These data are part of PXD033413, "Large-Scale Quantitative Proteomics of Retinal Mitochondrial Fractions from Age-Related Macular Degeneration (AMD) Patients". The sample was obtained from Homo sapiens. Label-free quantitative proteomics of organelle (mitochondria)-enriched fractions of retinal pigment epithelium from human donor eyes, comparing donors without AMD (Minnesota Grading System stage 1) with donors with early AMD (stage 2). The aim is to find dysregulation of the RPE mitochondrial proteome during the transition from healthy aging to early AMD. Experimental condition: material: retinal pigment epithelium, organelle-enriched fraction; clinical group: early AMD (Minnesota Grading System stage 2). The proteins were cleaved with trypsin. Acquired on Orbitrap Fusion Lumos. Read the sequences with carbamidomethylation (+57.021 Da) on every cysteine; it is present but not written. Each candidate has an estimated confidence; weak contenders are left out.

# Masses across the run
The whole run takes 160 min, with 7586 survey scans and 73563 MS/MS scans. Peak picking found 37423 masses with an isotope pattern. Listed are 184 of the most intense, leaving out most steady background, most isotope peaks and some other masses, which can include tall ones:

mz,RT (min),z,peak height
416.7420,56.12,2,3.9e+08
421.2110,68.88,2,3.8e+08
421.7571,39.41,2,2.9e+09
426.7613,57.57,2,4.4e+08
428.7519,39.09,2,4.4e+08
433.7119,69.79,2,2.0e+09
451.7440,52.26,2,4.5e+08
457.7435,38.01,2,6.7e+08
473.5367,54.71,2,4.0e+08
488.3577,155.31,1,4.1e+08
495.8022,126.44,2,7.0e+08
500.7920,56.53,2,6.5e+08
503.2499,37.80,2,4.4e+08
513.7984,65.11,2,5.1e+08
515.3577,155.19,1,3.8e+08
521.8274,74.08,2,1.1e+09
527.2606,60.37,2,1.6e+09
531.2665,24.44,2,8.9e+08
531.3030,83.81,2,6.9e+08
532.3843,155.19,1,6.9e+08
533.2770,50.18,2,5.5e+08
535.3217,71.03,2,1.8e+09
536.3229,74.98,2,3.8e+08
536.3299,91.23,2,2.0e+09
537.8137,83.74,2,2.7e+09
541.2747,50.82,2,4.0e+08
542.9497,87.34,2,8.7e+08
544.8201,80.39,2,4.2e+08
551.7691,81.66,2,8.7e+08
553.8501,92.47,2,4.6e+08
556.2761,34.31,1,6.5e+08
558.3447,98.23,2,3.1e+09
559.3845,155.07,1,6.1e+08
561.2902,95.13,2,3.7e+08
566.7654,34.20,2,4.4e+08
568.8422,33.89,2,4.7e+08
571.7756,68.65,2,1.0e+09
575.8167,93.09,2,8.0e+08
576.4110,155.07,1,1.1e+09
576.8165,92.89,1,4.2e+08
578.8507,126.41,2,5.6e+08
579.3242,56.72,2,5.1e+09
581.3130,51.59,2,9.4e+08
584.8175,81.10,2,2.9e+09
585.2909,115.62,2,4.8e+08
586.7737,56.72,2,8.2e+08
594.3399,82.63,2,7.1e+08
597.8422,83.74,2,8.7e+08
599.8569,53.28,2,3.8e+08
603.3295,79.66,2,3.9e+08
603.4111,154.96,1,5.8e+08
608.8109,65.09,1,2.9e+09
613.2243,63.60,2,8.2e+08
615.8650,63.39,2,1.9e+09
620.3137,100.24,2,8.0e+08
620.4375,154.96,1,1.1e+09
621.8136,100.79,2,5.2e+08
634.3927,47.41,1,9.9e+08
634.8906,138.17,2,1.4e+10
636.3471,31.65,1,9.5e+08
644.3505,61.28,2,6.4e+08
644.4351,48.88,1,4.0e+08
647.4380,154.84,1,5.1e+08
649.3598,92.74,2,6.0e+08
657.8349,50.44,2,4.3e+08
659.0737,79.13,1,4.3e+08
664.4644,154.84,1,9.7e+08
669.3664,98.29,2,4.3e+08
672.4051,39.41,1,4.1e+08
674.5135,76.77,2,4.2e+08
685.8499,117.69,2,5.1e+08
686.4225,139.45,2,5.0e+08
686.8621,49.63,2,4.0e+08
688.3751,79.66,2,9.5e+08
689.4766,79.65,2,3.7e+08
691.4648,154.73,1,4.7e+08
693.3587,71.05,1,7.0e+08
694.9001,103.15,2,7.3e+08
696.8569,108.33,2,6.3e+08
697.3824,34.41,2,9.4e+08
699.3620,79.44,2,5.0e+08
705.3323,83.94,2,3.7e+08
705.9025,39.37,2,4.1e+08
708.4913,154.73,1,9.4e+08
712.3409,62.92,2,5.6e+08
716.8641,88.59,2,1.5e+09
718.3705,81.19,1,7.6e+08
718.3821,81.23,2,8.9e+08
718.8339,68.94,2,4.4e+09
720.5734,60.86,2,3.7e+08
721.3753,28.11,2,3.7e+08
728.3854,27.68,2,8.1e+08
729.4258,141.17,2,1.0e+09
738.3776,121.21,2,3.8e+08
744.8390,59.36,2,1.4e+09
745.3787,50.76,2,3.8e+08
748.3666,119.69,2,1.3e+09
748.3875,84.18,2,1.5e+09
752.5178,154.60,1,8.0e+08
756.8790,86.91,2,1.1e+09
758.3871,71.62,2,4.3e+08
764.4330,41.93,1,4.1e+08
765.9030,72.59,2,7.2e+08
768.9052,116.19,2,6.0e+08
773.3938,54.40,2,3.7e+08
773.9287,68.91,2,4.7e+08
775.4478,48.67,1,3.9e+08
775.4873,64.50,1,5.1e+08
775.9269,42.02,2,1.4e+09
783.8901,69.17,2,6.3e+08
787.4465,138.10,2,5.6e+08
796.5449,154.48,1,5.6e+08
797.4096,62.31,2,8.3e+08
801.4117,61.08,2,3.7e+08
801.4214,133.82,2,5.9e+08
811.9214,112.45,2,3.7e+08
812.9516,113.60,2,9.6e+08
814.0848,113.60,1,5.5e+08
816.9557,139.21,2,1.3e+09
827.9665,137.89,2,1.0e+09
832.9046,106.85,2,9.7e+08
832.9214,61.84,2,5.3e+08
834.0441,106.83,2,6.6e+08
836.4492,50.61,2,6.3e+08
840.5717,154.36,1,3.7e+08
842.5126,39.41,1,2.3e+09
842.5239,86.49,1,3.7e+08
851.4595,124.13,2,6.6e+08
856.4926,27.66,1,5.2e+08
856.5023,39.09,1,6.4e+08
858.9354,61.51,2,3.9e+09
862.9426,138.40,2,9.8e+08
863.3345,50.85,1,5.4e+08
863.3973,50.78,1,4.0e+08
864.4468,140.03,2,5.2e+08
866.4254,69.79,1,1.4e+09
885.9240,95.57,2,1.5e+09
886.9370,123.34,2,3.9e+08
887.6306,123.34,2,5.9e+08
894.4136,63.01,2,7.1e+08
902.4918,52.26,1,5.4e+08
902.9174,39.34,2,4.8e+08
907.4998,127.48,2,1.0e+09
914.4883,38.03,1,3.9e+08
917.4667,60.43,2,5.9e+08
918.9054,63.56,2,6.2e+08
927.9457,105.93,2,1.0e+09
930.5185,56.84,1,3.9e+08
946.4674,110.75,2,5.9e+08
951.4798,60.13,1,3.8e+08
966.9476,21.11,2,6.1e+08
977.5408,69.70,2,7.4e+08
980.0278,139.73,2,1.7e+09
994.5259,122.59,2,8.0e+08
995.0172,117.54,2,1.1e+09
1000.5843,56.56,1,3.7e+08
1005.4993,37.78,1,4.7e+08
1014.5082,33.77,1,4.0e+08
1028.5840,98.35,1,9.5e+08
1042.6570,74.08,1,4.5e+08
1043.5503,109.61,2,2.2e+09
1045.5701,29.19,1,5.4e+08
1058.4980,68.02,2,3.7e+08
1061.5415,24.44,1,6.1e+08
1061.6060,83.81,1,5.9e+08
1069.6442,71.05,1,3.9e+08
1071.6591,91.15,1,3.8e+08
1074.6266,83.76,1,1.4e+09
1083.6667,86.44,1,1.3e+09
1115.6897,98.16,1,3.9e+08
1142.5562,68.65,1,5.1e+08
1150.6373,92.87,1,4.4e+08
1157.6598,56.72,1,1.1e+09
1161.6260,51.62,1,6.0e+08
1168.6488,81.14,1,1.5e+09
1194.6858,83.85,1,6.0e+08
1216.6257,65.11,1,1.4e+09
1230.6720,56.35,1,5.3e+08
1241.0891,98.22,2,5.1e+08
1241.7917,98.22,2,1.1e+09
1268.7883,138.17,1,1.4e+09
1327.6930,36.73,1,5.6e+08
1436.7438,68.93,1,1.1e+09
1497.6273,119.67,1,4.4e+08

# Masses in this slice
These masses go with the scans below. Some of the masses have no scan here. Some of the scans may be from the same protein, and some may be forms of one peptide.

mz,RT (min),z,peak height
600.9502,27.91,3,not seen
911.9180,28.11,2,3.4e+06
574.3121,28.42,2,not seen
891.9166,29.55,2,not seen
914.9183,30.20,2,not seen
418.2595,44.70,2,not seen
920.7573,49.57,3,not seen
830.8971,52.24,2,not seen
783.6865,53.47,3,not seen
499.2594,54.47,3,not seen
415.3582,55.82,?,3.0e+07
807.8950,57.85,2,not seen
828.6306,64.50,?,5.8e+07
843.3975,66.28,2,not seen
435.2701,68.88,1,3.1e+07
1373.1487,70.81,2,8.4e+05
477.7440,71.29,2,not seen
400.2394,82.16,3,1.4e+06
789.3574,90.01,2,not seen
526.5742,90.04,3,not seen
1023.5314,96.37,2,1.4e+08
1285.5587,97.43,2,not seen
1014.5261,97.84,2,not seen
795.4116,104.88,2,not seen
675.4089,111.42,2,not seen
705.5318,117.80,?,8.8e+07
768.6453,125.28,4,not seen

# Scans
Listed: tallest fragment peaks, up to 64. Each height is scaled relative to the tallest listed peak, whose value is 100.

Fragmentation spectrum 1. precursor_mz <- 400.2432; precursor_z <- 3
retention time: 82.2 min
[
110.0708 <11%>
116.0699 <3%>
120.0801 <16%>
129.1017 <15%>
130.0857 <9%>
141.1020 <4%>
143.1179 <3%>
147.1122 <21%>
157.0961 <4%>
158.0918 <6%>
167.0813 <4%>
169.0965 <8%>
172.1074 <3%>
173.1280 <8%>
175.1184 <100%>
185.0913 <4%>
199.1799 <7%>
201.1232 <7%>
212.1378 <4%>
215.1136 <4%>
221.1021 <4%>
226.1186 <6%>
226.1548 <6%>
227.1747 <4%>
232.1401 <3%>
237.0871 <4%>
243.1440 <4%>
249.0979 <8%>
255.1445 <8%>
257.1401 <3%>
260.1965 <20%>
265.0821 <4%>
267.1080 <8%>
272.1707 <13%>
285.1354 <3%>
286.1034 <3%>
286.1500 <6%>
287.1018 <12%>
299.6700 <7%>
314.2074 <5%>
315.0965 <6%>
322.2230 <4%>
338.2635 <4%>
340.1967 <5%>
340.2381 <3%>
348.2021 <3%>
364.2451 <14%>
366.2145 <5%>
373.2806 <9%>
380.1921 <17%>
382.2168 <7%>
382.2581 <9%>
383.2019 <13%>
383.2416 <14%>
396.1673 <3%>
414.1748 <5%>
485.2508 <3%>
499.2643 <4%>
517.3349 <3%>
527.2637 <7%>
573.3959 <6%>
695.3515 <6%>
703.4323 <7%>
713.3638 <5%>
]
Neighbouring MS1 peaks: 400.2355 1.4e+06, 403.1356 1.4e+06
Assignment: LEHFVSILLK
Conf.: confident
Assignments: imm. H = 110.0708; imm. F = 120.0801; y(1)-H2O = 129.1017; y(1)-NH3 = 130.0857; y(1) = 147.1122; y(2) = 260.1965; internal SIL = 314.2074; y(3) = 373.2806; b(3) = 380.1921; internal EHF-H2O = 396.1673; internal EHF = 414.1748; a(4) = 499.2643; b(4) = 527.2637; y(5) = 573.3959; b(6)-H2O = 695.3515; b(6) = 713.3638

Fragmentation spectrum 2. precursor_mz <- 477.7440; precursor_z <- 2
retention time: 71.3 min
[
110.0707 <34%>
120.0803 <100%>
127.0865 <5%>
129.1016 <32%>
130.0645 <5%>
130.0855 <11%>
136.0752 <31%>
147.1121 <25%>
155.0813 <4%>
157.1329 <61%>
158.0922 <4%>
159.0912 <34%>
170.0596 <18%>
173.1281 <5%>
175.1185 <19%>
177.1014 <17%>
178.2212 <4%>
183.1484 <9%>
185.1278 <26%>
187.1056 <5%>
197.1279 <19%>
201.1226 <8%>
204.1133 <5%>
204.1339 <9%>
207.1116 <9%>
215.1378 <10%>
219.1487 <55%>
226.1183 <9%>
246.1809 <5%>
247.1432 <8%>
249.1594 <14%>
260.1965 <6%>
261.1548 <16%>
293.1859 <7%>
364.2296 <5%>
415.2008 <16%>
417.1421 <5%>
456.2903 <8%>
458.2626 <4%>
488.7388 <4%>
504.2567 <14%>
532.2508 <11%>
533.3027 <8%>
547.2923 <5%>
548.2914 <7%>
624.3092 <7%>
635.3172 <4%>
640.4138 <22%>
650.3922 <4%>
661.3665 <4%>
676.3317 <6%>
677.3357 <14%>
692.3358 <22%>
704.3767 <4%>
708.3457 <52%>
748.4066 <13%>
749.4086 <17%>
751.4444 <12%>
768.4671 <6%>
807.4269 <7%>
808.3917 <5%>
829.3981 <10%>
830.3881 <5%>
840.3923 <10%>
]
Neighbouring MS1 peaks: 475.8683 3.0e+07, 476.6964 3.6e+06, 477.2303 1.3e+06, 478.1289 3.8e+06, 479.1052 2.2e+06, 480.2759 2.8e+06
Assignment: FVGFGWNK
Conf.: confident
Assignments: imm. F = 120.0803; y(1)-H2O = 129.1016; y(1)-NH3 = 130.0855; y(1) = 147.1121; imm. W = 159.0912; a(2) = 219.1487; b(2) = 247.1432; y(2) = 261.1548; y(4) = 504.2567; b(6)-H2O = 676.3317; y(6) = 708.3457; y(7) = 807.4269

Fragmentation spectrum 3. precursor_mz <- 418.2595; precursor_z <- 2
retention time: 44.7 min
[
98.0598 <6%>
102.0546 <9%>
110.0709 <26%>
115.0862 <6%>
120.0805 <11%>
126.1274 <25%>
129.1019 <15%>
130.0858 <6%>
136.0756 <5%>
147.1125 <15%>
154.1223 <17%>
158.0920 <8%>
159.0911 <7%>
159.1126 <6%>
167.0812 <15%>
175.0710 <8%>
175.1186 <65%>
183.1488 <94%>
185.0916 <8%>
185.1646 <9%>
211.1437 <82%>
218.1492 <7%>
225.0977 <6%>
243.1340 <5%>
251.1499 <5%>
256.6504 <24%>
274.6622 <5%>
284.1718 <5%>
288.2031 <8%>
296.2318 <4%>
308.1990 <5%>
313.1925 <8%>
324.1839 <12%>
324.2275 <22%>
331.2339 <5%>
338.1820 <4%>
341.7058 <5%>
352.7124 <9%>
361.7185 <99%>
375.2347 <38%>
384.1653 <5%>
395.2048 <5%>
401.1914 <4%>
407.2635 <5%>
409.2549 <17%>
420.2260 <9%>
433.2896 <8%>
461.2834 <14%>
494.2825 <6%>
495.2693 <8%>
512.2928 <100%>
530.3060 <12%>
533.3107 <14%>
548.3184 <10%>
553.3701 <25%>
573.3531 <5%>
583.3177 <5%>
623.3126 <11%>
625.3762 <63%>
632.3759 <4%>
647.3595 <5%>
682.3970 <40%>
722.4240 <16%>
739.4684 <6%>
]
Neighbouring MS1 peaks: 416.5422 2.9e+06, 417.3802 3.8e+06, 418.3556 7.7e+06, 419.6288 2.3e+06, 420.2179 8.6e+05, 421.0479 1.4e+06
Assignment: LPIHSLR
Conf.: tentative
Alternative assignments: IPLHSLR - tentative; IPLHTVR - doubtful
Assignments, assuming the first: imm. H = 110.0709; y(1)-NH3 = 158.0920; y(1) = 175.1186; a(2) = 183.1488; b(2) = 211.1437; internal HS = 225.0977; internal IH = 251.1499; y(4)++ = 256.6504; b(5)++ = 274.6622; y(2) = 288.2031; a(3) = 296.2318; y(5)++ = 313.1925; b(3) = 324.2275; internal IHS = 338.1820; y(6)-H2O++ = 352.7124; y(6)++ = 361.7185; y(3) = 375.2347; p-H2O++ = 409.2549; a(4) = 433.2896; b(4) = 461.2834; y(4)-H2O = 494.2825; y(4)-NH3 = 495.2693; y(4) = 512.2928; b(5)-H2O = 530.3060; b(5) = 548.3184; y(5) = 625.3762; y(6) = 722.4240

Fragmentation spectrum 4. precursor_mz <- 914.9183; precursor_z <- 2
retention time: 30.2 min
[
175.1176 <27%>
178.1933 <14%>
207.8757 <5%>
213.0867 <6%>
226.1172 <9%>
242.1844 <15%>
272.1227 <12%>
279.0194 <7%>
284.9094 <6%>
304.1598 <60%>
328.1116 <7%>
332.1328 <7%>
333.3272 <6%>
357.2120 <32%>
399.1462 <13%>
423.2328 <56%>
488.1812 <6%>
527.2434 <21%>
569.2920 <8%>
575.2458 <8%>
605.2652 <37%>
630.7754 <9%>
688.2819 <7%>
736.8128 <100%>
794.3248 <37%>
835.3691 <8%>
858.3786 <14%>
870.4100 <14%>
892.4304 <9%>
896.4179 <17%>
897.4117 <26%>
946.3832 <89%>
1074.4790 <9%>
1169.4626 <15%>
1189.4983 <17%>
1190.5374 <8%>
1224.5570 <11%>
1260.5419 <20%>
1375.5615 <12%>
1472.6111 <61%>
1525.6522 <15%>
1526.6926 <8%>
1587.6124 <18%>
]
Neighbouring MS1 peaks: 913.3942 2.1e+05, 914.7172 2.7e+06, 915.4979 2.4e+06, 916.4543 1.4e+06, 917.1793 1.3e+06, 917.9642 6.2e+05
Assignment: IKDPDAS(fo)KPEDWDER
Conf.: fairly confident
Assignments: y(1) = 175.1176; internal DP = 213.0867; b(2) = 242.1844; y(2) = 304.1598; internal DPD = 328.1116; b(3) = 357.2120; internal DPDA = 399.1462; internal PDAS(fo)K = 527.2434; b(5) = 569.2920; y(4) = 605.2652; y(10)++ = 630.7754; y(11)++ = 688.2819; y(12)++ = 736.8128; y(13)++ = 794.3248; y(14)++ = 858.3786; y(7) = 946.3832; y(8) = 1074.4790; y(9) = 1189.4983; b(11) = 1224.5570; y(10) = 1260.5419; y(11) = 1375.5615; y(12) = 1472.6111; b(13) = 1525.6522

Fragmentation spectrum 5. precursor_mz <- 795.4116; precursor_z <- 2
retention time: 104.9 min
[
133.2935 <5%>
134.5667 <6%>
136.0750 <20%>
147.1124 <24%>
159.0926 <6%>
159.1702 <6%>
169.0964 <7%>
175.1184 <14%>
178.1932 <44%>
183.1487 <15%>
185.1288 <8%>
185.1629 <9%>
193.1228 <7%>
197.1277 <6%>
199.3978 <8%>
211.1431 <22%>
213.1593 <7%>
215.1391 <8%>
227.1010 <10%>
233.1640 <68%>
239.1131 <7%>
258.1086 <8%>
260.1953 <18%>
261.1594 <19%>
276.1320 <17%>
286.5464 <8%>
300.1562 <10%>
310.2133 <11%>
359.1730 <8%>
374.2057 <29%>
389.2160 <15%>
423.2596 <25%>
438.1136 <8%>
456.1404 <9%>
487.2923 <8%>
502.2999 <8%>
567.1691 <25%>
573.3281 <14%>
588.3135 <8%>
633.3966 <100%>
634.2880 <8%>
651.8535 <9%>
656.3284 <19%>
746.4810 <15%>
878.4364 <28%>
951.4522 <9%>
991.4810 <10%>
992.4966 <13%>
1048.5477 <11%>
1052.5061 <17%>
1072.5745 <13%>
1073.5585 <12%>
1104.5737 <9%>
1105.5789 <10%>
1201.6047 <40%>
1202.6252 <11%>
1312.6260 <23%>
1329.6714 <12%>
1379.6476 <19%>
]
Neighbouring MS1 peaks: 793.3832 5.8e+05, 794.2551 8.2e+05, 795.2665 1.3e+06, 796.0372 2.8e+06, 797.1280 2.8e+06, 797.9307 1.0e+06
Assignment: LFQED(-h2o)NDIPLYLK
Conf.: tentative
Alternative assignments: LFQEDND(-h2o)IPLYLK - tentative
Assignments, assuming the first: imm. Y = 136.0750; y(1) = 147.1124; internal IP-CO = 183.1487; internal IP = 211.1431; a(2) = 233.1640; internal QE = 258.1086; y(2) = 260.1953; b(2) = 261.1594; internal FQ = 276.1320; internal PLY = 374.2057; b(3) = 389.2160; y(3) = 423.2596; internal IPLY = 487.2923; y(5) = 633.3966; y(11)-H2O++ = 656.3284; y(6) = 746.4810; y(9) = 1072.5745; y(10) = 1201.6047; b(11)-H2O = 1312.6260; y(11) = 1329.6714

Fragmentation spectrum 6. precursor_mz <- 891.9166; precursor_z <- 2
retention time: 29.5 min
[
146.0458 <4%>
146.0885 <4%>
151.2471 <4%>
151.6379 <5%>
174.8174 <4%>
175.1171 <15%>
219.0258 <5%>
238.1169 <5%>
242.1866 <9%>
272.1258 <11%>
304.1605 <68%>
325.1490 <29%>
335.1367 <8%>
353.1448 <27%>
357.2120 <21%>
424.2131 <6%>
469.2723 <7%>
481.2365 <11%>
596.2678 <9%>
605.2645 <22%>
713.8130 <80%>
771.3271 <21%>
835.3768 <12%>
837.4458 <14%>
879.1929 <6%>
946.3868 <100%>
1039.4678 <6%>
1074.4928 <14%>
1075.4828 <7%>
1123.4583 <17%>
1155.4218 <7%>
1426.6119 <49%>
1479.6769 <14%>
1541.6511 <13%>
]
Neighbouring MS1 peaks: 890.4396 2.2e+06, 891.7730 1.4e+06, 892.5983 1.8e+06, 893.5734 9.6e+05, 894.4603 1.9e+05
Relative to scan 4, the neutral mass is about 46.00 Da lighter. Recurring here: that scan's b(2), b(3), y(1), y(2), y(4), y(7) and y(8). Moved by the same mass, divided by the ion's charge: that scan's b(13) to 1479.6769, y(12) to 1426.6119, y(12)++ to 713.8130, y(13)++ to 771.3271, y(14)++ to 835.3768.
Assignment: IKDPD(-h2o)ASKPEDWDER
Conf.: leaning
Alternative assignments: IKDPDAS(-h2o)KPEDWDER - doubtful
Assignments, assuming the first: y(1) = 175.1171; b(2) = 242.1866; y(2) = 304.1605; internal PD(-h2o)AS = 353.1448; b(3) = 357.2120; internal PD(-h2o)ASK = 481.2365; y(4) = 605.2645; y(12)++ = 713.8130; y(13)++ = 771.3271; y(14)++ = 835.3768; b(8) = 837.4458; y(7) = 946.3868; y(8) = 1074.4928; y(12) = 1426.6119; b(13) = 1479.6769; y(13) = 1541.6511

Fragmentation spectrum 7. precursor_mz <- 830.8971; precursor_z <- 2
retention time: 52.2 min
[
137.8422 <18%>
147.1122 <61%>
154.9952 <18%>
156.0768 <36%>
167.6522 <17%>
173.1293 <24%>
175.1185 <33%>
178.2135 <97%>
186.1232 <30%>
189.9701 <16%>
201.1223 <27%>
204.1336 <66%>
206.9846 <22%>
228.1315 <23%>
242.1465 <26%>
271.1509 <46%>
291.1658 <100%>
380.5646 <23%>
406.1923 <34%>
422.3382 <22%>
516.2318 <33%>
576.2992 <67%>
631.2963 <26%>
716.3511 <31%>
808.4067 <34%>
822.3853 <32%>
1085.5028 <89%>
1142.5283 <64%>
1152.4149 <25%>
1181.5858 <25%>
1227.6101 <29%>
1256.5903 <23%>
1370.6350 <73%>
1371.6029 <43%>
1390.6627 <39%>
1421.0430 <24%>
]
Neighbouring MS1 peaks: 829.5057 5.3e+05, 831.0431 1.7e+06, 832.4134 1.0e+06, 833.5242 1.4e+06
Assignment: NRPTS(fo)ISWDGLDSGK
Conf.: doubtful
Alternative assignments: NRPTSIS(fo)WDGLDSGK - doubtful; NRPT(fo)SISWDGLDSGK - doubtful
Assignments, assuming the first: y(1) = 147.1122; internal IS-CO = 173.1293; y(2)-H2O = 186.1232; internal IS = 201.1223; y(2) = 204.1336; b(2) = 271.1509; y(3) = 291.1658; y(4) = 406.1923; y(6) = 576.2992; p-NH3++ = 822.3853; b(9) = 1085.5028; b(10) = 1142.5283; b(12) = 1370.6350; y(13) = 1390.6627

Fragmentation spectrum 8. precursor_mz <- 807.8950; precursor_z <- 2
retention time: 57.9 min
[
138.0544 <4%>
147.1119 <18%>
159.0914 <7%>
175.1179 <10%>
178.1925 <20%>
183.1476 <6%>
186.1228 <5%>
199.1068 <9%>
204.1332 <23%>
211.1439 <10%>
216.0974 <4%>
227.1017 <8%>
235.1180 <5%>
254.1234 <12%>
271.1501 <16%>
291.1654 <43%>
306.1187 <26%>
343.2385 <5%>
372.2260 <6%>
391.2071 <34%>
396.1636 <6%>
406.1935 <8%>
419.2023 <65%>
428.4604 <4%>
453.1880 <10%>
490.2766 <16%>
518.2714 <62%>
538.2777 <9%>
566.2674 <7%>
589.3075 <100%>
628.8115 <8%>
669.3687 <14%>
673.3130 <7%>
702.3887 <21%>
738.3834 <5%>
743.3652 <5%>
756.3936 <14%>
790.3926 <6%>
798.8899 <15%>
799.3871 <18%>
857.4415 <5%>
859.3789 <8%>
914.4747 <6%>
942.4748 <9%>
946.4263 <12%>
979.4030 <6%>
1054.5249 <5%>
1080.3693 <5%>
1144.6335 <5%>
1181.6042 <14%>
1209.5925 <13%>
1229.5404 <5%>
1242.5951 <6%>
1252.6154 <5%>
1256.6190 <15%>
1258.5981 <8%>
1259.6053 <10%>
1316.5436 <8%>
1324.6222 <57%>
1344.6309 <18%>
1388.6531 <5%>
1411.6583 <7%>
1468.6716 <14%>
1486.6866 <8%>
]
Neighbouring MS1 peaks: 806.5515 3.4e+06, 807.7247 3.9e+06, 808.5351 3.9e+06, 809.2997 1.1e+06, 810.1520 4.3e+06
Assignment: NRPTSISWD(-h2o)GLDSGK
Conf.: fairly confident
Assignments: y(1) = 147.1119; imm. W = 159.0914; y(2)-H2O = 186.1228; y(2) = 204.1332; b(2)-NH3 = 254.1234; b(2) = 271.1501; y(3) = 291.1654; y(4) = 406.1935; b(5)-H2O = 538.2777; b(6) = 669.3687; y(7) = 673.3130; b(7)-H2O = 738.3834; b(7) = 756.3936; p-H2O++ = 798.8899; p-NH3++ = 799.3871; y(8) = 859.3789; a(8) = 914.4747; b(8) = 942.4748; y(9) = 946.4263; a(11) = 1181.6042; b(11) = 1209.5925; b(12) = 1324.6222; y(13) = 1344.6309; b(13) = 1411.6583; b(14) = 1468.6716

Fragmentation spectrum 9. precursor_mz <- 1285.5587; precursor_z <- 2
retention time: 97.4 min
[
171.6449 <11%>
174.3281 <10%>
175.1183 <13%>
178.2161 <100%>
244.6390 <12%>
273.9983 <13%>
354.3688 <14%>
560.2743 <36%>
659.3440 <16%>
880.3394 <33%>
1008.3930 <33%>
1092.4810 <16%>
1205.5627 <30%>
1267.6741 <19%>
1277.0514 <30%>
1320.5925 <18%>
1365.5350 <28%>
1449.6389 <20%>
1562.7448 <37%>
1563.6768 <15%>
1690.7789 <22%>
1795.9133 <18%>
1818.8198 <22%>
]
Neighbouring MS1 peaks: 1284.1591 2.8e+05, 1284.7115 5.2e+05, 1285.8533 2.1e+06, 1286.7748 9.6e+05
Assignment: (pyro)-QQNTCHQQLEDLCSWVGQAER
Conf.: confident
Assignments: y(1) = 175.1183; y(5) = 560.2743; y(6) = 659.3440; b(7) = 880.3394; b(8) = 1008.3930; y(9) = 1092.4810; y(10) = 1205.5627; p-NH3++ = 1277.0514; y(11) = 1320.5925; b(11) = 1365.5350; y(12) = 1449.6389; y(13) = 1562.7448; y(14) = 1690.7789; y(15) = 1818.8198

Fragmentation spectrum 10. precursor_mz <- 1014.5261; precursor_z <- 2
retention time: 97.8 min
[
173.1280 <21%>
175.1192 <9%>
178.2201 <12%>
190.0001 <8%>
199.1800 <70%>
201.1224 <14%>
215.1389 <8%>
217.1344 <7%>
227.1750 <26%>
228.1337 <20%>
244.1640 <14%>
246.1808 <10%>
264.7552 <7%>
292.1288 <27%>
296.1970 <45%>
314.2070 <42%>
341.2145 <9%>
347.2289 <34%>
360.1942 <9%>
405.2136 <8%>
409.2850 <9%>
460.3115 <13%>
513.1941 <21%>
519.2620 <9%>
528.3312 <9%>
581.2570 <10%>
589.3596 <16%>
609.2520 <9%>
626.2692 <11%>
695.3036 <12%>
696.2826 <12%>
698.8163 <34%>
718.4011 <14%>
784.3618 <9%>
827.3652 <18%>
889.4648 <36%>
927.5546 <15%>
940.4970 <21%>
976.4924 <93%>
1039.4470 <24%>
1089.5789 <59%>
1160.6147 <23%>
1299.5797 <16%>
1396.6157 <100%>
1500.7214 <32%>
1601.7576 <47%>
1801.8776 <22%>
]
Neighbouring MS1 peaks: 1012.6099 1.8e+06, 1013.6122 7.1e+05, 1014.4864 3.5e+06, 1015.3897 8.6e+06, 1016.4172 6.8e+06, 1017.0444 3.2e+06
Assignment: LISLTD(-h2o)ENALSGNEELTVK
Conf.: leaning
Alternative assignments: LISLTDE(-h2o)NALSGNEELTVK - doubtful
Assignments, assuming the first: internal IS-CO = 173.1280; a(2) = 199.1800; internal IS = 201.1224; internal LT = 215.1389; b(2) = 227.1750; y(2) = 246.1808; b(3)-H2O = 296.1970; b(3) = 314.2070; y(3) = 347.2289; b(4)-H2O = 409.2850; y(4) = 460.3115; y(5) = 589.3596; y(6) = 718.4011; y(8) = 889.4648; y(9) = 976.4924; y(10) = 1089.5789; y(11) = 1160.6147; y(14) = 1500.7214; y(15) = 1601.7576; y(17) = 1801.8776

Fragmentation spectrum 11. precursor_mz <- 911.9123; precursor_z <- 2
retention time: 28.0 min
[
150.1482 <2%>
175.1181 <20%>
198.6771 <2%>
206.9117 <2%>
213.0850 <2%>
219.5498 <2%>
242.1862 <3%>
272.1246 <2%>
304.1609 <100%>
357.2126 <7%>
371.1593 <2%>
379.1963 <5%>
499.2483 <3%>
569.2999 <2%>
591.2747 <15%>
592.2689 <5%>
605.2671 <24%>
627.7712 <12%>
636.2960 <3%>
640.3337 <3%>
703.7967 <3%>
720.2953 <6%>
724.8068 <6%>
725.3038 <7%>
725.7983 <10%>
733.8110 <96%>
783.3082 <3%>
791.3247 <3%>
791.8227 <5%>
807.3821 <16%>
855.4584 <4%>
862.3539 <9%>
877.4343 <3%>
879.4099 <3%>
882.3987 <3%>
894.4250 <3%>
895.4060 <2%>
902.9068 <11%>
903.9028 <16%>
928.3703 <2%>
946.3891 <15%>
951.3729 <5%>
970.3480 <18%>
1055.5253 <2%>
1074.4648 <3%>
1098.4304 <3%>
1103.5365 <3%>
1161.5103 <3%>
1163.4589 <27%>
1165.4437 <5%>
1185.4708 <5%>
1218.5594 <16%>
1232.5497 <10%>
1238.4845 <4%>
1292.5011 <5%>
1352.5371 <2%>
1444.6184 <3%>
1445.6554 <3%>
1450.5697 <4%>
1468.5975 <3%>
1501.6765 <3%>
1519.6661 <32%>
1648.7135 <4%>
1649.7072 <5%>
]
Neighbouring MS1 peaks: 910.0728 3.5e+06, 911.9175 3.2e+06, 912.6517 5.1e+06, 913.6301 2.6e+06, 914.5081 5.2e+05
Against scan 4, this peptide measures about 6.01 Da lighter. Recurring here: that scan's b(2), y(1), y(2), y(4) and y(7). Shifted by that mass, divided by the ion's charge: scan 4's b(11) to 1218.5594, b(13) to 1519.6661, y(13)++ to 791.3247.
Assignment: IKDPDASKPEDWDER with a sodium ion in place of a proton (+21.982 Da) (unlocalised)
Conf.: fairly confident
Assignments: y(1) = 175.1181; internal PD = 213.0850; b(2) = 242.1862; y(2) = 304.1609; b(3) = 379.1963; internal PDASK = 499.2483; b(5) = 591.2747; y(4) = 605.2671; y(5) = 720.2953; y(13)++ = 791.3247; y(13)++ iso1 = 791.8227; b(8) = 877.4343; p-H2O++ = 902.9068; y(7)-H2O = 928.3703; y(7) = 946.3891; b(10) = 1103.5365; y(9) = 1161.5103; b(11) = 1218.5594; y(10) = 1232.5497; y(12) = 1444.6184; b(13)-H2O = 1501.6765; b(13) = 1519.6661; b(14) = 1648.7135; b(14) iso1 = 1649.7072

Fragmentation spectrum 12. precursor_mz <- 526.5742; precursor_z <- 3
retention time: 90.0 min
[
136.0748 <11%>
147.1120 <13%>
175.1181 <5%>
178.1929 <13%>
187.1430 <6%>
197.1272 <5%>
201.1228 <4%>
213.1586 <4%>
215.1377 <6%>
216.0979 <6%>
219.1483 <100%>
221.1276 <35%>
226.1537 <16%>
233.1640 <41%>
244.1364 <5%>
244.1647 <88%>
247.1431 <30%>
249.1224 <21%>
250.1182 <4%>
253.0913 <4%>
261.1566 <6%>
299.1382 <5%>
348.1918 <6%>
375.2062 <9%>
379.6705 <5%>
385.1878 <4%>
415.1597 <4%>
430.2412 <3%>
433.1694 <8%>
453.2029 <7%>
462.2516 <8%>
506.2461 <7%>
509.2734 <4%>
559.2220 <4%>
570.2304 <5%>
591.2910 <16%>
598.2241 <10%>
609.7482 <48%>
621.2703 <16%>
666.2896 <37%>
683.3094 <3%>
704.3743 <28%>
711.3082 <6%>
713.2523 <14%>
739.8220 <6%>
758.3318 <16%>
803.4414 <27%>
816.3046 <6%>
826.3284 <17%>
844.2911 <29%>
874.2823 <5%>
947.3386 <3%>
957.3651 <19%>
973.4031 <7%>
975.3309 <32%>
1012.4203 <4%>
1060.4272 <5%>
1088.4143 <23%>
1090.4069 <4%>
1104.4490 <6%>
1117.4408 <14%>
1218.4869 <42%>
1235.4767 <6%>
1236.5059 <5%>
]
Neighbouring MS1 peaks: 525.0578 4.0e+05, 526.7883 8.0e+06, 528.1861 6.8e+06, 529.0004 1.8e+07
Assignment: VFITD(-h2o)DFHDMMPK
Conf.: tentative
Alternative assignments: VFITDD(-h2o)FHDMMPK - tentative
Assignments, assuming the first: y(1) = 147.1120; internal IT-CO = 187.1430; internal IT-H2O = 197.1272; internal IT = 215.1377; a(2) = 219.1483; y(2)-H2O = 226.1537; internal FI-CO = 233.1640; y(2) = 244.1647; b(2) = 247.1431; internal HD = 253.0913; internal FI = 261.1566; y(3) = 375.2062; y(6)++ = 379.6705; y(7)++ = 453.2029; y(4) = 506.2461; y(9)++ = 559.2220; y(10)++ = 609.7482; y(5) = 621.2703; y(11)++ = 666.2896; y(12)++ = 739.8220; y(6) = 758.3318; y(9) = 1117.4408; y(10) = 1218.4869

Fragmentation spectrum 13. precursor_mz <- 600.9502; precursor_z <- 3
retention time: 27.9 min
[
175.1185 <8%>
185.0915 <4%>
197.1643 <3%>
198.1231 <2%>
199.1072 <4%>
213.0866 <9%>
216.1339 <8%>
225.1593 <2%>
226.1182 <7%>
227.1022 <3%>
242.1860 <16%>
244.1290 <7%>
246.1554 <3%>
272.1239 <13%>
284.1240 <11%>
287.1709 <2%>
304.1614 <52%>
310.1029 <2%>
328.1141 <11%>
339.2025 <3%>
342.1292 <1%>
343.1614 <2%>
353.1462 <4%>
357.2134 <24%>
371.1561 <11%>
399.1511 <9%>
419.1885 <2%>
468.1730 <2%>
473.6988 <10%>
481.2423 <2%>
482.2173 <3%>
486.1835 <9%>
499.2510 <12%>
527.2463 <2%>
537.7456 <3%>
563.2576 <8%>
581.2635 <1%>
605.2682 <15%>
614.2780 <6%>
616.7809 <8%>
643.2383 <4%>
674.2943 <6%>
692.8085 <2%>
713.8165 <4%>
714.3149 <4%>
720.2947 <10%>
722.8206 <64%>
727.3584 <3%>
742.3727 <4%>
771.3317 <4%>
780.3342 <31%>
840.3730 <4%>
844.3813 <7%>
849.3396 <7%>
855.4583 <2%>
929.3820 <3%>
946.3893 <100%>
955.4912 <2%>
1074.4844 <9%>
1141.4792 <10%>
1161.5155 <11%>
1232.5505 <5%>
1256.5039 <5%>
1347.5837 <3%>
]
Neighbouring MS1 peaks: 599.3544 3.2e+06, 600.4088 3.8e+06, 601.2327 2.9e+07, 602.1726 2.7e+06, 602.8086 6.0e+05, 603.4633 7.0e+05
Against scan 11, the neutral mass is about 21.98 Da lighter. Shared peaks include scan 11's b(2), y(1), y(2), y(4), y(5), y(7), y(9) and y(10). Moved by the same mass, divided by the ion's charge: scan 11's b(3) to 357.2134, b(8) to 855.4583, y(13)++ to 780.3342.
Assignment: IKDPDASKPEDWDER
Conf.: confident
Assignments: y(1) = 175.1185; internal DP-CO = 185.0915; internal SK-H2O = 198.1231; internal PE-CO = 199.1072; internal DP = 213.0866; internal SK = 216.1339; b(2)-NH3 = 225.1593; internal PE = 227.1022; b(2) = 242.1860; internal KD = 244.1290; internal PDA = 284.1240; internal ASK = 287.1709; y(2) = 304.1614; internal DPD = 328.1141; b(3)-H2O = 339.2025; internal PED = 342.1292; b(3) = 357.2134; internal PDAS = 371.1561; internal DPDA = 399.1511; y(3) = 419.1885; y(7)++ = 473.6988; y(12)+++ = 482.2173; internal PDASK = 499.2510; y(8)++ = 537.7456; y(14)+++ = 563.2576; y(9)++ = 581.2635; y(4) = 605.2682; y(10)++ = 616.7809; internal PEDWD = 643.2383; y(11)++ = 674.2943; y(12)-H2O++ = 713.8165; y(12)-H2O++ iso1 = 714.3149; y(5) = 720.2947; y(12)++ = 722.8206; b(7) = 727.3584; y(13)-H2O++ = 771.3317; y(13)++ = 780.3342; y(14)++ = 844.3813; y(6) = 849.3396; b(8) = 855.4583; y(7) = 946.3893; y(8) = 1074.4844; y(9) = 1161.5155; y(10) = 1232.5505; y(11) = 1347.5837

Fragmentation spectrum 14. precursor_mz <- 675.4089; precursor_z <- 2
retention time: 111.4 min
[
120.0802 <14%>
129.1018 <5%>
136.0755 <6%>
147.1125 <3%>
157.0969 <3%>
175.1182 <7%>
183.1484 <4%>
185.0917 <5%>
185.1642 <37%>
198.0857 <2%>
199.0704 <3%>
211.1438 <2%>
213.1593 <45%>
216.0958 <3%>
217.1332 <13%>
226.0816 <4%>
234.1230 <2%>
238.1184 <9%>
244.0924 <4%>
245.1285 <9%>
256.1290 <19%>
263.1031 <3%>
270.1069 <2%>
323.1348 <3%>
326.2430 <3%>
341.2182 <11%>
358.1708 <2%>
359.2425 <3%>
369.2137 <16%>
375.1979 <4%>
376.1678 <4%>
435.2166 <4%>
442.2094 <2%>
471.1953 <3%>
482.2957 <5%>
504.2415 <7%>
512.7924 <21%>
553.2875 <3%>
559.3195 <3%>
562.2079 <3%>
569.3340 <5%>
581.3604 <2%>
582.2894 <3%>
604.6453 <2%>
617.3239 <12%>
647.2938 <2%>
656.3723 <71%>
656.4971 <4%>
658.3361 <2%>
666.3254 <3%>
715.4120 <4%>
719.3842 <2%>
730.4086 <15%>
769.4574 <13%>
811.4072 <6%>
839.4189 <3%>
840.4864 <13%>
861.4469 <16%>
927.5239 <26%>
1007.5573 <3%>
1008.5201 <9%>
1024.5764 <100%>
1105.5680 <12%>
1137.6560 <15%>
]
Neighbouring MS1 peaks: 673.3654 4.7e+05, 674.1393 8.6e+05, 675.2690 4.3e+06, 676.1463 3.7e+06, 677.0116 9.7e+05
Assignment: LVLPSALPAELAR
Conf.: confident
Assignments: internal PS-CO = 157.0969; y(1) = 175.1182; internal LP-CO = 183.1484; internal PS = 185.0917; a(2) = 185.1642; internal LP = 211.1438; b(2) = 213.1593; internal PSA-H2O = 238.1184; internal PSA = 256.1290; b(3) = 326.2430; y(3) = 359.2425; internal LPSA = 369.2137; y(10)++ = 512.7924; y(5) = 559.3195; y(11)++ = 569.3340; b(6) = 581.3604; y(6) = 656.3723; y(7) = 769.4574; y(8) = 840.4864; y(9) = 927.5239; y(10)-NH3 = 1007.5573; y(10) = 1024.5764; y(11) = 1137.6560
Likely co-fragmented peptide: ENPFMLLEAER/2 at m/z 674.83, with b(2) = 244.0924; y(3) = 375.1979; y(4) = 504.2415; y(5) = 617.3239; y(6) = 730.4086; y(7) = 861.4469; y(8) = 1008.5201; y(9) = 1105.5680

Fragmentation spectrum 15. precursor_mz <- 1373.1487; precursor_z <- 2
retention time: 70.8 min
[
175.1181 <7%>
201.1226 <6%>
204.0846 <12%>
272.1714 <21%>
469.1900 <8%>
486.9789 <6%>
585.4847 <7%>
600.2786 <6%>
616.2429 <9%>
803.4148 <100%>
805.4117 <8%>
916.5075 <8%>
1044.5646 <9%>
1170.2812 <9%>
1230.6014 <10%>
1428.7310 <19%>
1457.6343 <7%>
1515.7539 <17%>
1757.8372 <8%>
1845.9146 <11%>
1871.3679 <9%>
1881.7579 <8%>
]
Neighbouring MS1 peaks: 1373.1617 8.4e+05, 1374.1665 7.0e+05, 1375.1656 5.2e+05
Assignment: EVEEELATSGGQSPTGEQIPQFQQR
Conf.: fairly confident
Assignments: y(1) = 175.1181; a(2) = 201.1226; b(4)-H2O = 469.1900; b(5) = 616.2429; y(6) = 803.4148; y(7) = 916.5075; y(8) = 1044.5646; y(10) = 1230.6014; y(12) = 1428.7310; y(13) = 1515.7539; y(16) = 1757.8372

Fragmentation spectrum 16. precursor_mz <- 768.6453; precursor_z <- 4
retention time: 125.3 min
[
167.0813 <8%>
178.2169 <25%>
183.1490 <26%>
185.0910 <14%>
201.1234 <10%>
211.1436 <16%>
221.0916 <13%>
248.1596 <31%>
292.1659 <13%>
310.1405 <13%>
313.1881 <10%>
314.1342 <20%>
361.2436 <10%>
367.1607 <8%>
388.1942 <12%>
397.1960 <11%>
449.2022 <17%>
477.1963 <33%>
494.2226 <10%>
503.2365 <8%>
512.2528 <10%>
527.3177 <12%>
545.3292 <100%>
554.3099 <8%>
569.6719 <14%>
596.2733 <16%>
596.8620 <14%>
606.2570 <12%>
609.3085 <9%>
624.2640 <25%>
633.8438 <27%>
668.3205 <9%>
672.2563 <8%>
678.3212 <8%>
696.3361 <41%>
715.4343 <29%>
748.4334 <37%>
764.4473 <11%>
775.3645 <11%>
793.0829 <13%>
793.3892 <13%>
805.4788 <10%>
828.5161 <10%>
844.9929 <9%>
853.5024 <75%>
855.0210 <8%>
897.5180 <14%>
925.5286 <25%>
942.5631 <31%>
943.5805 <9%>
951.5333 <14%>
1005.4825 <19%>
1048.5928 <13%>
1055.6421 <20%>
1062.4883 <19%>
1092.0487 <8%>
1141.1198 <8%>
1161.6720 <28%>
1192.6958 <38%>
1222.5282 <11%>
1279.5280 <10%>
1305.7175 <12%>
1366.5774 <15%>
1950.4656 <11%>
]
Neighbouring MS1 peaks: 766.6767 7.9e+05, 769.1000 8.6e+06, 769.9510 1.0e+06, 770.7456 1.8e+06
Assignment: YGYKPSPPN(deam)GCGSPLFGVHLNIGIPSLTK
Conf.: fairly confident
Assignments: internal PS-H2O = 167.0813; internal PL-CO = 183.1490; internal PS = 185.0910; internal SL = 201.1234; internal PL = 211.1436; b(2) = 221.0916; y(2) = 248.1596; internal YK = 292.1659; internal PPN(deam) = 310.1405; internal KPS = 313.1881; y(3) = 361.2436; internal PPN(deam)G = 367.1607; b(7)-H2O++ = 388.1942; b(7)++ = 397.1960; internal PSPPN(deam) = 494.2226; b(9)++ = 503.2365; b(4) = 512.2528; y(5)-H2O = 527.3177; y(5) = 545.3292; y(11)++ = 596.8620; b(5) = 609.3085; b(6)-H2O = 678.3212; b(6) = 696.3361; y(7) = 715.4343; y(14)++ = 748.4334; b(7)-H2O = 775.3645; b(7) = 793.3892; y(8) = 828.5161; y(16)-NH3++ = 844.9929; y(16)++ = 853.5024; y(18)++ = 925.5286; y(9) = 942.5631; b(9) = 1005.4825; y(10) = 1055.6421; b(10) = 1062.4883; y(11) = 1192.6958; b(11) = 1222.5282; b(12) = 1279.5280; b(13) = 1366.5774

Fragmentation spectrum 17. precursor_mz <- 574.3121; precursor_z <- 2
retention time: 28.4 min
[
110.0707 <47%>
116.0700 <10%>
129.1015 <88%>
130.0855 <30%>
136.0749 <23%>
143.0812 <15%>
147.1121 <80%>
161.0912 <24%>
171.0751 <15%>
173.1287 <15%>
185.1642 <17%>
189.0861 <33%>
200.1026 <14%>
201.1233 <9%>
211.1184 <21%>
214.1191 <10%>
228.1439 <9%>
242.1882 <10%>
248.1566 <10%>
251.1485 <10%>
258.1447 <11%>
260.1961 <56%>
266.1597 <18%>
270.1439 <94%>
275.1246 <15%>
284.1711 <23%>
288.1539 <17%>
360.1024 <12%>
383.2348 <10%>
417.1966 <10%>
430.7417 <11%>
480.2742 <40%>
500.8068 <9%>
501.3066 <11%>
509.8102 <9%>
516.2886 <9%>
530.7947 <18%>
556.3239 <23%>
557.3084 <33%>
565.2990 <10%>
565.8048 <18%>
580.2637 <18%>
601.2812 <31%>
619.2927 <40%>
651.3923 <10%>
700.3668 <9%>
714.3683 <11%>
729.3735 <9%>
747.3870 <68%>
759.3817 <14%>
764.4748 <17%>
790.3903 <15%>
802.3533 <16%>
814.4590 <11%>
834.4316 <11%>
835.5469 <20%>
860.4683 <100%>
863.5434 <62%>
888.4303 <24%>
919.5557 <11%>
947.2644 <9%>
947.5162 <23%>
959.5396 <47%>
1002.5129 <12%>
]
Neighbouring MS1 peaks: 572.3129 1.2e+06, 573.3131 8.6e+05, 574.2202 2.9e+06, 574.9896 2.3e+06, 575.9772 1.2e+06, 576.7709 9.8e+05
Assignment: STVLKDDELK
Conf.: confident
Assignments: y(1)-H2O = 129.1015; y(1)-NH3 = 130.0855; y(1) = 147.1121; a(2) = 161.0912; b(2)-H2O = 171.0751; internal TV-CO = 173.1287; b(2) = 189.0861; internal TV = 201.1233; y(2) = 260.1961; b(3)-H2O = 270.1439; b(3) = 288.1539; internal DDE = 360.1024; y(7)++ = 430.7417; y(8)++ = 480.2742; y(9)++ = 530.7947; p-H2O++ = 565.2990; p-NH3++ = 565.8048; y(5)-H2O = 601.2812; y(5) = 619.2927; y(6)-H2O = 729.3735; y(6) = 747.3870; b(7) = 759.3817; y(7) = 860.4683; b(8) = 888.4303; y(8) = 959.5396

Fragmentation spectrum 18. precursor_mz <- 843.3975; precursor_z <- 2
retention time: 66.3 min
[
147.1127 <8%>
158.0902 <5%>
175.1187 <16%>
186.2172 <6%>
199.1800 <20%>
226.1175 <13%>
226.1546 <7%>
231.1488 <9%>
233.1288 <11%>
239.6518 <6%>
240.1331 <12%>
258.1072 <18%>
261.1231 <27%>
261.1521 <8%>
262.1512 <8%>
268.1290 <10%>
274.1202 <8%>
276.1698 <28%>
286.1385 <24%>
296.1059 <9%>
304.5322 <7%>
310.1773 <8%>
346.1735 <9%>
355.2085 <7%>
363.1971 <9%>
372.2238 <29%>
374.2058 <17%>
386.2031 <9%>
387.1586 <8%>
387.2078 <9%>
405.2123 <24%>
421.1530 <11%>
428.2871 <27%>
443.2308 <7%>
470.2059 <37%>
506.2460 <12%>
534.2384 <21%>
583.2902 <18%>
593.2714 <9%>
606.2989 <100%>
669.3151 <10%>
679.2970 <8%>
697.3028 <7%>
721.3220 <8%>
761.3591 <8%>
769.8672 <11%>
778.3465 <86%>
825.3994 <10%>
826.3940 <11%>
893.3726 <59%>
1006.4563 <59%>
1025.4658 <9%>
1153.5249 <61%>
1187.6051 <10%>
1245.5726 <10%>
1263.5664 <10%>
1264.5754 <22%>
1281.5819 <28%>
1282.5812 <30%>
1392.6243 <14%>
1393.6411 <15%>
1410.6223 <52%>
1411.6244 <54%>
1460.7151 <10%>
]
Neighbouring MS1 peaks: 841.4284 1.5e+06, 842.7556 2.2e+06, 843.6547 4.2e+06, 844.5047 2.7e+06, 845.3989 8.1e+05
Assignment: FKEQFLDGDGWTSR
Conf.: confident
Assignments: y(1)-NH3 = 158.0902; y(1) = 175.1187; internal EQ = 258.1072; y(2) = 262.1512; b(2) = 276.1698; internal LDG = 286.1385; y(3)-NH3 = 346.1735; y(3) = 363.1971; internal KEQ = 386.2031; b(3) = 405.2123; y(5) = 606.2989; y(12)-NH3++ = 697.3028; y(6) = 721.3220; y(13)++ = 769.8672; y(7) = 778.3465; y(8) = 893.3726; y(9) = 1006.4563; y(10) = 1153.5249; y(11)-H2O = 1263.5664; y(11) = 1281.5819; y(11) iso1 = 1282.5812; y(12)-H2O = 1392.6243; y(12) = 1410.6223; y(12) iso1 = 1411.6244

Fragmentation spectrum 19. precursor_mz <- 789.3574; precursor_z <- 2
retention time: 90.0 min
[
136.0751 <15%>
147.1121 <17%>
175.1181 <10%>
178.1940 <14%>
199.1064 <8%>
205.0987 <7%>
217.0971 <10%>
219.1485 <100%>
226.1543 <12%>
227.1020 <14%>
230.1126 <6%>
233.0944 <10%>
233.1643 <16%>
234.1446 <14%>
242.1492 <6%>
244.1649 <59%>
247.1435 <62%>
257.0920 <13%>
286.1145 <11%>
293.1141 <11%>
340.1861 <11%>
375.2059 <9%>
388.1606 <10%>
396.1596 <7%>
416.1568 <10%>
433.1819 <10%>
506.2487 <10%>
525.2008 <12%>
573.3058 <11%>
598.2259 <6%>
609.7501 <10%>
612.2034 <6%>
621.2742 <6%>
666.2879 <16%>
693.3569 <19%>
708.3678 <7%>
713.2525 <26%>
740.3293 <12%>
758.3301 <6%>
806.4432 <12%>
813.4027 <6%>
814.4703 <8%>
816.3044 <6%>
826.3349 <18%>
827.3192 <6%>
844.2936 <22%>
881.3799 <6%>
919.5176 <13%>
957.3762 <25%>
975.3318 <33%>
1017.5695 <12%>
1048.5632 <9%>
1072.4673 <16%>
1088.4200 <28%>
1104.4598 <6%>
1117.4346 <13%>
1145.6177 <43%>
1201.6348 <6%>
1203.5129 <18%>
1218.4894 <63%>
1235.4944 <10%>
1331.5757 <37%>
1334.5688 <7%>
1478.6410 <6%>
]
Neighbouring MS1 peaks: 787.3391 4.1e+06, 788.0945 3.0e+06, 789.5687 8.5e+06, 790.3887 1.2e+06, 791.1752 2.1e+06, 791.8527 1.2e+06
Assignment: VFITD(-h2o)DFHDMMPK
Conf.: tentative
Alternative assignments: VFITDD(-h2o)FHDMMPK - tentative
Assignments, assuming the first: y(1) = 147.1121; a(2) = 219.1485; y(2)-H2O = 226.1543; y(2) = 244.1649; b(2) = 247.1435; y(3) = 375.2059; y(4) = 506.2487; y(10)++ = 609.7501; y(5) = 621.2742; y(11)++ = 666.2879; y(6)-H2O = 740.3293; y(6) = 758.3301; b(9) = 1072.4673; y(9) = 1117.4346; b(10) = 1203.5129; y(10) = 1218.4894; y(11) = 1331.5757; b(11) = 1334.5688; y(12) = 1478.6410

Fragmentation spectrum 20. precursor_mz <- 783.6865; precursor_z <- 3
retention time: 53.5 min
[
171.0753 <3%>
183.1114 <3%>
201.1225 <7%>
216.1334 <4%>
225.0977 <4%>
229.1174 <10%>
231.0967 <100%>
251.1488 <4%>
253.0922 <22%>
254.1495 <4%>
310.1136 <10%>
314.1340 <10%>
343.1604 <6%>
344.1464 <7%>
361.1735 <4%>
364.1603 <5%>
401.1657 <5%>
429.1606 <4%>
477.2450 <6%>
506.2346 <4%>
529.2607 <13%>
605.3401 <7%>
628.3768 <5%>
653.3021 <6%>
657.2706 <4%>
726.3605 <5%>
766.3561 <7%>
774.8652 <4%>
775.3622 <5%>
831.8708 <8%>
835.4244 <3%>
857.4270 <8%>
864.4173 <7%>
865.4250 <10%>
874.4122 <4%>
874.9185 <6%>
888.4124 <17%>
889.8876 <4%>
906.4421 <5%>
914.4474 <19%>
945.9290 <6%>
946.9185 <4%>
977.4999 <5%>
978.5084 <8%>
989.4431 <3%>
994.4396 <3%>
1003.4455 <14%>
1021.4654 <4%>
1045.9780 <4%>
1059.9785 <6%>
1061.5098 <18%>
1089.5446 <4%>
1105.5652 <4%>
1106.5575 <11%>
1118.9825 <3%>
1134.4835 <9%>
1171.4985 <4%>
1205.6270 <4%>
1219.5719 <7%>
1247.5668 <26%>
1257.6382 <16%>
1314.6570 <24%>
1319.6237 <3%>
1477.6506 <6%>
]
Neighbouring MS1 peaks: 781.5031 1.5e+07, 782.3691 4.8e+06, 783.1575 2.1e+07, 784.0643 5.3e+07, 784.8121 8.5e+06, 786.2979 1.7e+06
Assignment: IDDPTDSKPEDWDKPEHIPD
Conf.: fairly confident
Assignments: a(2) = 201.1225; b(2) = 229.1174; y(2) = 231.0967; internal DPT = 314.1340; b(3) = 344.1464; internal PEH = 364.1603; internal PTDS = 401.1657; internal DDPT = 429.1606; internal PEHI = 477.2450; internal PTDSK = 529.2607; b(6) = 657.2706; y(7) = 835.4244; y(16)-H2O++ = 945.9290; b(17)-H2O++ = 994.4396; b(17)++ = 1003.4455; b(18)++ = 1059.9785; y(12) = 1477.6506

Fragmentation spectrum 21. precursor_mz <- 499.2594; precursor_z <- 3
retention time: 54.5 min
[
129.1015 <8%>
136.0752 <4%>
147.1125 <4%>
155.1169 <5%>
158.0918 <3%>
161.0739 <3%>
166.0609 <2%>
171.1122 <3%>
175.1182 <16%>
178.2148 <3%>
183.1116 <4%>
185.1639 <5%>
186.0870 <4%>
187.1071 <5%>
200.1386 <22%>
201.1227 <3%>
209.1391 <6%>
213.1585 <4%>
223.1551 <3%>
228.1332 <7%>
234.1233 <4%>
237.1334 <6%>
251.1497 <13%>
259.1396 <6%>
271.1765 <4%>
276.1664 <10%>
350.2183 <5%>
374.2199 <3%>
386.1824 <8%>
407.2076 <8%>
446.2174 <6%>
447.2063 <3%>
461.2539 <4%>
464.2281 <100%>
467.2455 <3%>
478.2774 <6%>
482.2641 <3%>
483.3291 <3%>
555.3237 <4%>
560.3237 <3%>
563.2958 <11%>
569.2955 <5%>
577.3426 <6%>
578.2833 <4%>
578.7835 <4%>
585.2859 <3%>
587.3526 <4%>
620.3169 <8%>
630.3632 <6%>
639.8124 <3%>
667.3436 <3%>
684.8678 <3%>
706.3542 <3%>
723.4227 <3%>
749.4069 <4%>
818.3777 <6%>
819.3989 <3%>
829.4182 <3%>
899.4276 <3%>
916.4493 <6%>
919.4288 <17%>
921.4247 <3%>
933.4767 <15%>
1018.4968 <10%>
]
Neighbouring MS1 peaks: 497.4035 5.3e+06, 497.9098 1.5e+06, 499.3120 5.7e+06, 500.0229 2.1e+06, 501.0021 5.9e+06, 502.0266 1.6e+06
Assignment: NLLHVTD(-h2o)TGVGMTR
Conf.: tentative
Alternative assignments: NLLHVTDT(-h2o)GVGMTR - doubtful
Assignments, assuming the first: y(1)-NH3 = 158.0918; y(1) = 175.1182; internal VT-H2O = 183.1116; a(2) = 200.1386; internal VT = 201.1227; internal HV-CO = 209.1391; internal LH-CO = 223.1551; b(2) = 228.1332; internal HV = 237.1334; internal LH = 251.1497; y(2)-NH3 = 259.1396; y(2) = 276.1664; internal LHV = 350.2183; y(3) = 407.2076; y(4)-H2O = 446.2174; y(4)-NH3 = 447.2063; b(4)-NH3 = 461.2539; y(4) = 464.2281; b(9)++ = 467.2455; b(4) = 478.2774; b(5)-NH3 = 560.3237; y(5) = 563.2958; b(5) = 577.3426; y(11)++ = 578.2833; y(11)++ iso1 = 578.7835; y(6) = 620.3169; y(8) = 818.3777; b(9)-NH3 = 916.4493; y(9) = 919.4288; b(9) = 933.4767; y(10) = 1018.4968

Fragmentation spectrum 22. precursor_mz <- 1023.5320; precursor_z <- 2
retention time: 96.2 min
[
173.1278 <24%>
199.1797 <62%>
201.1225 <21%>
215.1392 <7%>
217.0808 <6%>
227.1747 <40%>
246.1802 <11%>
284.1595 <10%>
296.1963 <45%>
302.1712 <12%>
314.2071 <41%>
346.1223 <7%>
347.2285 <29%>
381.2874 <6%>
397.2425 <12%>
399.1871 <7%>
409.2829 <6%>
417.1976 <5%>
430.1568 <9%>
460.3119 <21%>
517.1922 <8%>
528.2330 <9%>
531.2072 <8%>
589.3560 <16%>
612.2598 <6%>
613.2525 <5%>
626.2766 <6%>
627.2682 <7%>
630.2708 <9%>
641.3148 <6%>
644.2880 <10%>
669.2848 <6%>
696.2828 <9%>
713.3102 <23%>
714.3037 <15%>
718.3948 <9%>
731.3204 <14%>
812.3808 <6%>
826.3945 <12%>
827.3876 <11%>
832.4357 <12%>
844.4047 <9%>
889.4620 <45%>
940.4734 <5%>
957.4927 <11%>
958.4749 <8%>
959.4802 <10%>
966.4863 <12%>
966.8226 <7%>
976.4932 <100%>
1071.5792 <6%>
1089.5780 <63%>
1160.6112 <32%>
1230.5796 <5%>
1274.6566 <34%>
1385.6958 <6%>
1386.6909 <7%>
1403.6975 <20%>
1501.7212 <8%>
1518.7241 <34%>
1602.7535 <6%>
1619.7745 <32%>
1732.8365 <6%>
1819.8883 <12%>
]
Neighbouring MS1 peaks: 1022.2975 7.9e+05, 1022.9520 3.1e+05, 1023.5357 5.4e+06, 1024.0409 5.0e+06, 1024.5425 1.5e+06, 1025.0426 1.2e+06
Assignment: LISLTDENALSGNEELTVK
Conf.: confident
Assignments: internal IS-CO = 173.1278; a(2) = 199.1797; internal IS = 201.1225; internal LT = 215.1392; internal TD = 217.0808; b(2) = 227.1747; y(2) = 246.1802; internal SLT-H2O = 284.1595; b(3)-H2O = 296.1963; internal SLT = 302.1712; b(3) = 314.2071; internal TDE = 346.1223; y(3) = 347.2285; b(4)-H2O = 409.2829; internal SLTD = 417.1976; internal DENA = 430.1568; y(4) = 460.3119; y(5) = 589.3560; y(6) = 718.3948; y(7) = 832.4357; y(8) = 889.4620; b(9) = 957.4927; y(9)-H2O = 958.4749; y(9) = 976.4932; y(10) = 1089.5780; y(11) = 1160.6112; y(12) = 1274.6566; y(13)-H2O = 1385.6958; y(13)-H2O iso1 = 1386.6909; y(13) = 1403.6975; y(14) = 1518.7241; y(15)-NH3 = 1602.7535; y(15) = 1619.7745; y(17) = 1819.8883

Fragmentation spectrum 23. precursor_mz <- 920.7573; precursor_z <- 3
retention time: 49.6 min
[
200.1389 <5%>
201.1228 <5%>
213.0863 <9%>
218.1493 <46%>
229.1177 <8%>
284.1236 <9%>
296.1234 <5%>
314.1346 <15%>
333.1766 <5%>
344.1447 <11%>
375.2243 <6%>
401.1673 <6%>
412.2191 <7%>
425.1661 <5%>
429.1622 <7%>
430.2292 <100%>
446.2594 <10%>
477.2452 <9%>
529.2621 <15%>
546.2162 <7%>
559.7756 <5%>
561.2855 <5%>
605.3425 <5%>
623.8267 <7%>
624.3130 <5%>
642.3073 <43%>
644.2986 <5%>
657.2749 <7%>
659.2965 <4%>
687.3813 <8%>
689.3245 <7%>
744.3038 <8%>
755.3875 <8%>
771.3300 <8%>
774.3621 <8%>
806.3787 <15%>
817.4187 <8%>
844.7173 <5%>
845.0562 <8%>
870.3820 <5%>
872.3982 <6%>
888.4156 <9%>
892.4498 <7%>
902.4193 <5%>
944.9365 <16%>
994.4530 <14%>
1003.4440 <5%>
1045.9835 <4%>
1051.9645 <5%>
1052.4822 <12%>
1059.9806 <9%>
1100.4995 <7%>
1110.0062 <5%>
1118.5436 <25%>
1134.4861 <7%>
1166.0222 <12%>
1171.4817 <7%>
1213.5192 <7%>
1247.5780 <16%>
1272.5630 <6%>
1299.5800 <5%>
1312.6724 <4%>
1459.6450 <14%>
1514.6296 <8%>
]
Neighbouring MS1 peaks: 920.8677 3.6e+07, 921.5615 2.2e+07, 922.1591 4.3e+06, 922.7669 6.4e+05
Compared with scan 20, the neutral mass is about 411.21 Da heavier. Recurring here: that scan's b(2), b(3), b(6), b(17)++ and b(18)++. Shifted by that mass: scan 20's y(2) to 642.3073 (y(6) here).
Assignment: IDDPTDSKPEDWDKPEHIPDPDAK
Conf.: confident
Assignments: y(2)-H2O = 200.1389; a(2) = 201.1228; internal DP = 213.0863; y(2) = 218.1493; b(2) = 229.1177; internal PDA = 284.1236; internal DPT-H2O = 296.1234; internal DPT = 314.1346; y(3) = 333.1766; b(3) = 344.1447; internal PTDS = 401.1673; y(4)-H2O = 412.2191; internal PDPD = 425.1661; internal DDPT = 429.1622; y(4) = 430.2292; internal PEHI = 477.2452; internal PTDSK = 529.2621; y(10)++ = 559.7756; y(11)++ = 623.8267; y(6) = 642.3073; b(6) = 657.2749; internal PEHIPD = 689.3245; b(7) = 744.3038; y(7) = 755.3875; internal PEDWDK = 771.3300; y(21)+++ = 806.3787; y(22)+++ = 844.7173; y(22)+++ iso1 = 845.0562; b(15)++ = 870.3820; b(8) = 872.3982; y(8) = 892.4498; y(16)++ = 944.9365; b(17)++ = 1003.4440; b(18)++ = 1059.9806; y(19)++ = 1110.0062; y(10) = 1118.5436; b(20)++ = 1166.0222; b(11) = 1213.5192; b(13) = 1514.6296

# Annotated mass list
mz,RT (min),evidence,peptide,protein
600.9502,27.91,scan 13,IKDPDASKPEDWDER,CALR
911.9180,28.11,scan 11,"IKDPDASKPEDWDER plus a sodium ion in place of a proton (+21.982 Da), site not determined",CALR
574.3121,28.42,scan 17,STVLKDDELK,SLCO1A2
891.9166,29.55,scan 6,IKDPD(-h2o)ASKPEDWDER (site uncertain),CALR
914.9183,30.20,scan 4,IKDPDAS(fo)KPEDWDER,CALR
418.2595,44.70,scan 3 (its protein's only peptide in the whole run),LPIHSLR (I or L uncertain),LRP6 (or a close relative) (rests on one peptide)
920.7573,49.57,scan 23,IDDPTDSKPEDWDKPEHIPDPDAK,CALR
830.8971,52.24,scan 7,NRPTS(fo)ISWDGLDSGK (site uncertain),PEBP1
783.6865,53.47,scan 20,IDDPTDSKPEDWDKPEHIPD,CALR
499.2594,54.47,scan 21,NLLHVTD(-h2o)TGVGMTR (site uncertain),HSP90B1
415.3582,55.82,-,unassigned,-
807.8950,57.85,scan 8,NRPTSISWD(-h2o)GLDSGK,PEBP1
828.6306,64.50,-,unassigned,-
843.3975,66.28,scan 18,FKEQFLDGDGWTSR,CALR
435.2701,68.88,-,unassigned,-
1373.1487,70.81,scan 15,EVEEELATSGGQSPTGEQIPQFQQR,MACF1
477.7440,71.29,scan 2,FVGFGWNK,LARGE2 (or a close relative)
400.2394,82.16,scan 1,LEHFVSILLK,LRRC8A
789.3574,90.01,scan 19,VFITD(-h2o)DFHDMMPK (site uncertain),HSP90B1
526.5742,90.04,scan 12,VFITD(-h2o)DFHDMMPK (site uncertain),HSP90B1
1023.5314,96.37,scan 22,LISLTDENALSGNEELTVK,HSP90B1
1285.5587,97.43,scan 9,(pyro)-QQNTCHQQLEDLCSWVGQAER,MACF1
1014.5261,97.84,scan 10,LISLTD(-h2o)ENALSGNEELTVK (site uncertain),HSP90B1
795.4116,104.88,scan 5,LFQED(-h2o)NDIPLYLK (site uncertain),COX7A1
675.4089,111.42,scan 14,LVLPSALPAELAR,LARGE2
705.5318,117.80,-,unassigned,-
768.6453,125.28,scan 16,YGYKPSPPN(deam)GCGSPLFGVHLNIGIPSLTK,PLA2G12A

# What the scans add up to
- Scans 2 and 14: 2 peptides of Xylosyl- and glucuronyltransferase LARGE2 (LARGE2, Q8N3Y3). These scans cover residues 184-196 and 633-640 of its 721 residues. 1 of the peptides could also come from a close relative.
- Scans 4, 6, 11, 13, 18, 20 and 23: 4 peptides of Calreticulin (CALR, P27797). These scans cover residues 23-36, 208-222 and 225-248 of its 417 residues.
- Scans 9 and 15: 2 peptides of Microtubule-actin cross-linking factor 1, isoforms 1/2/3/4/5 (MACF1, Q9UPN3). These scans cover residues 3615-3635 and 5580-5604 of its 7388 residues.
- Scans 10, 12, 19, 21 and 22: 3 peptides of Endoplasmin (HSP90B1, P14625). These scans cover residues 117-135, 143-156 and 416-428 of its 803 residues.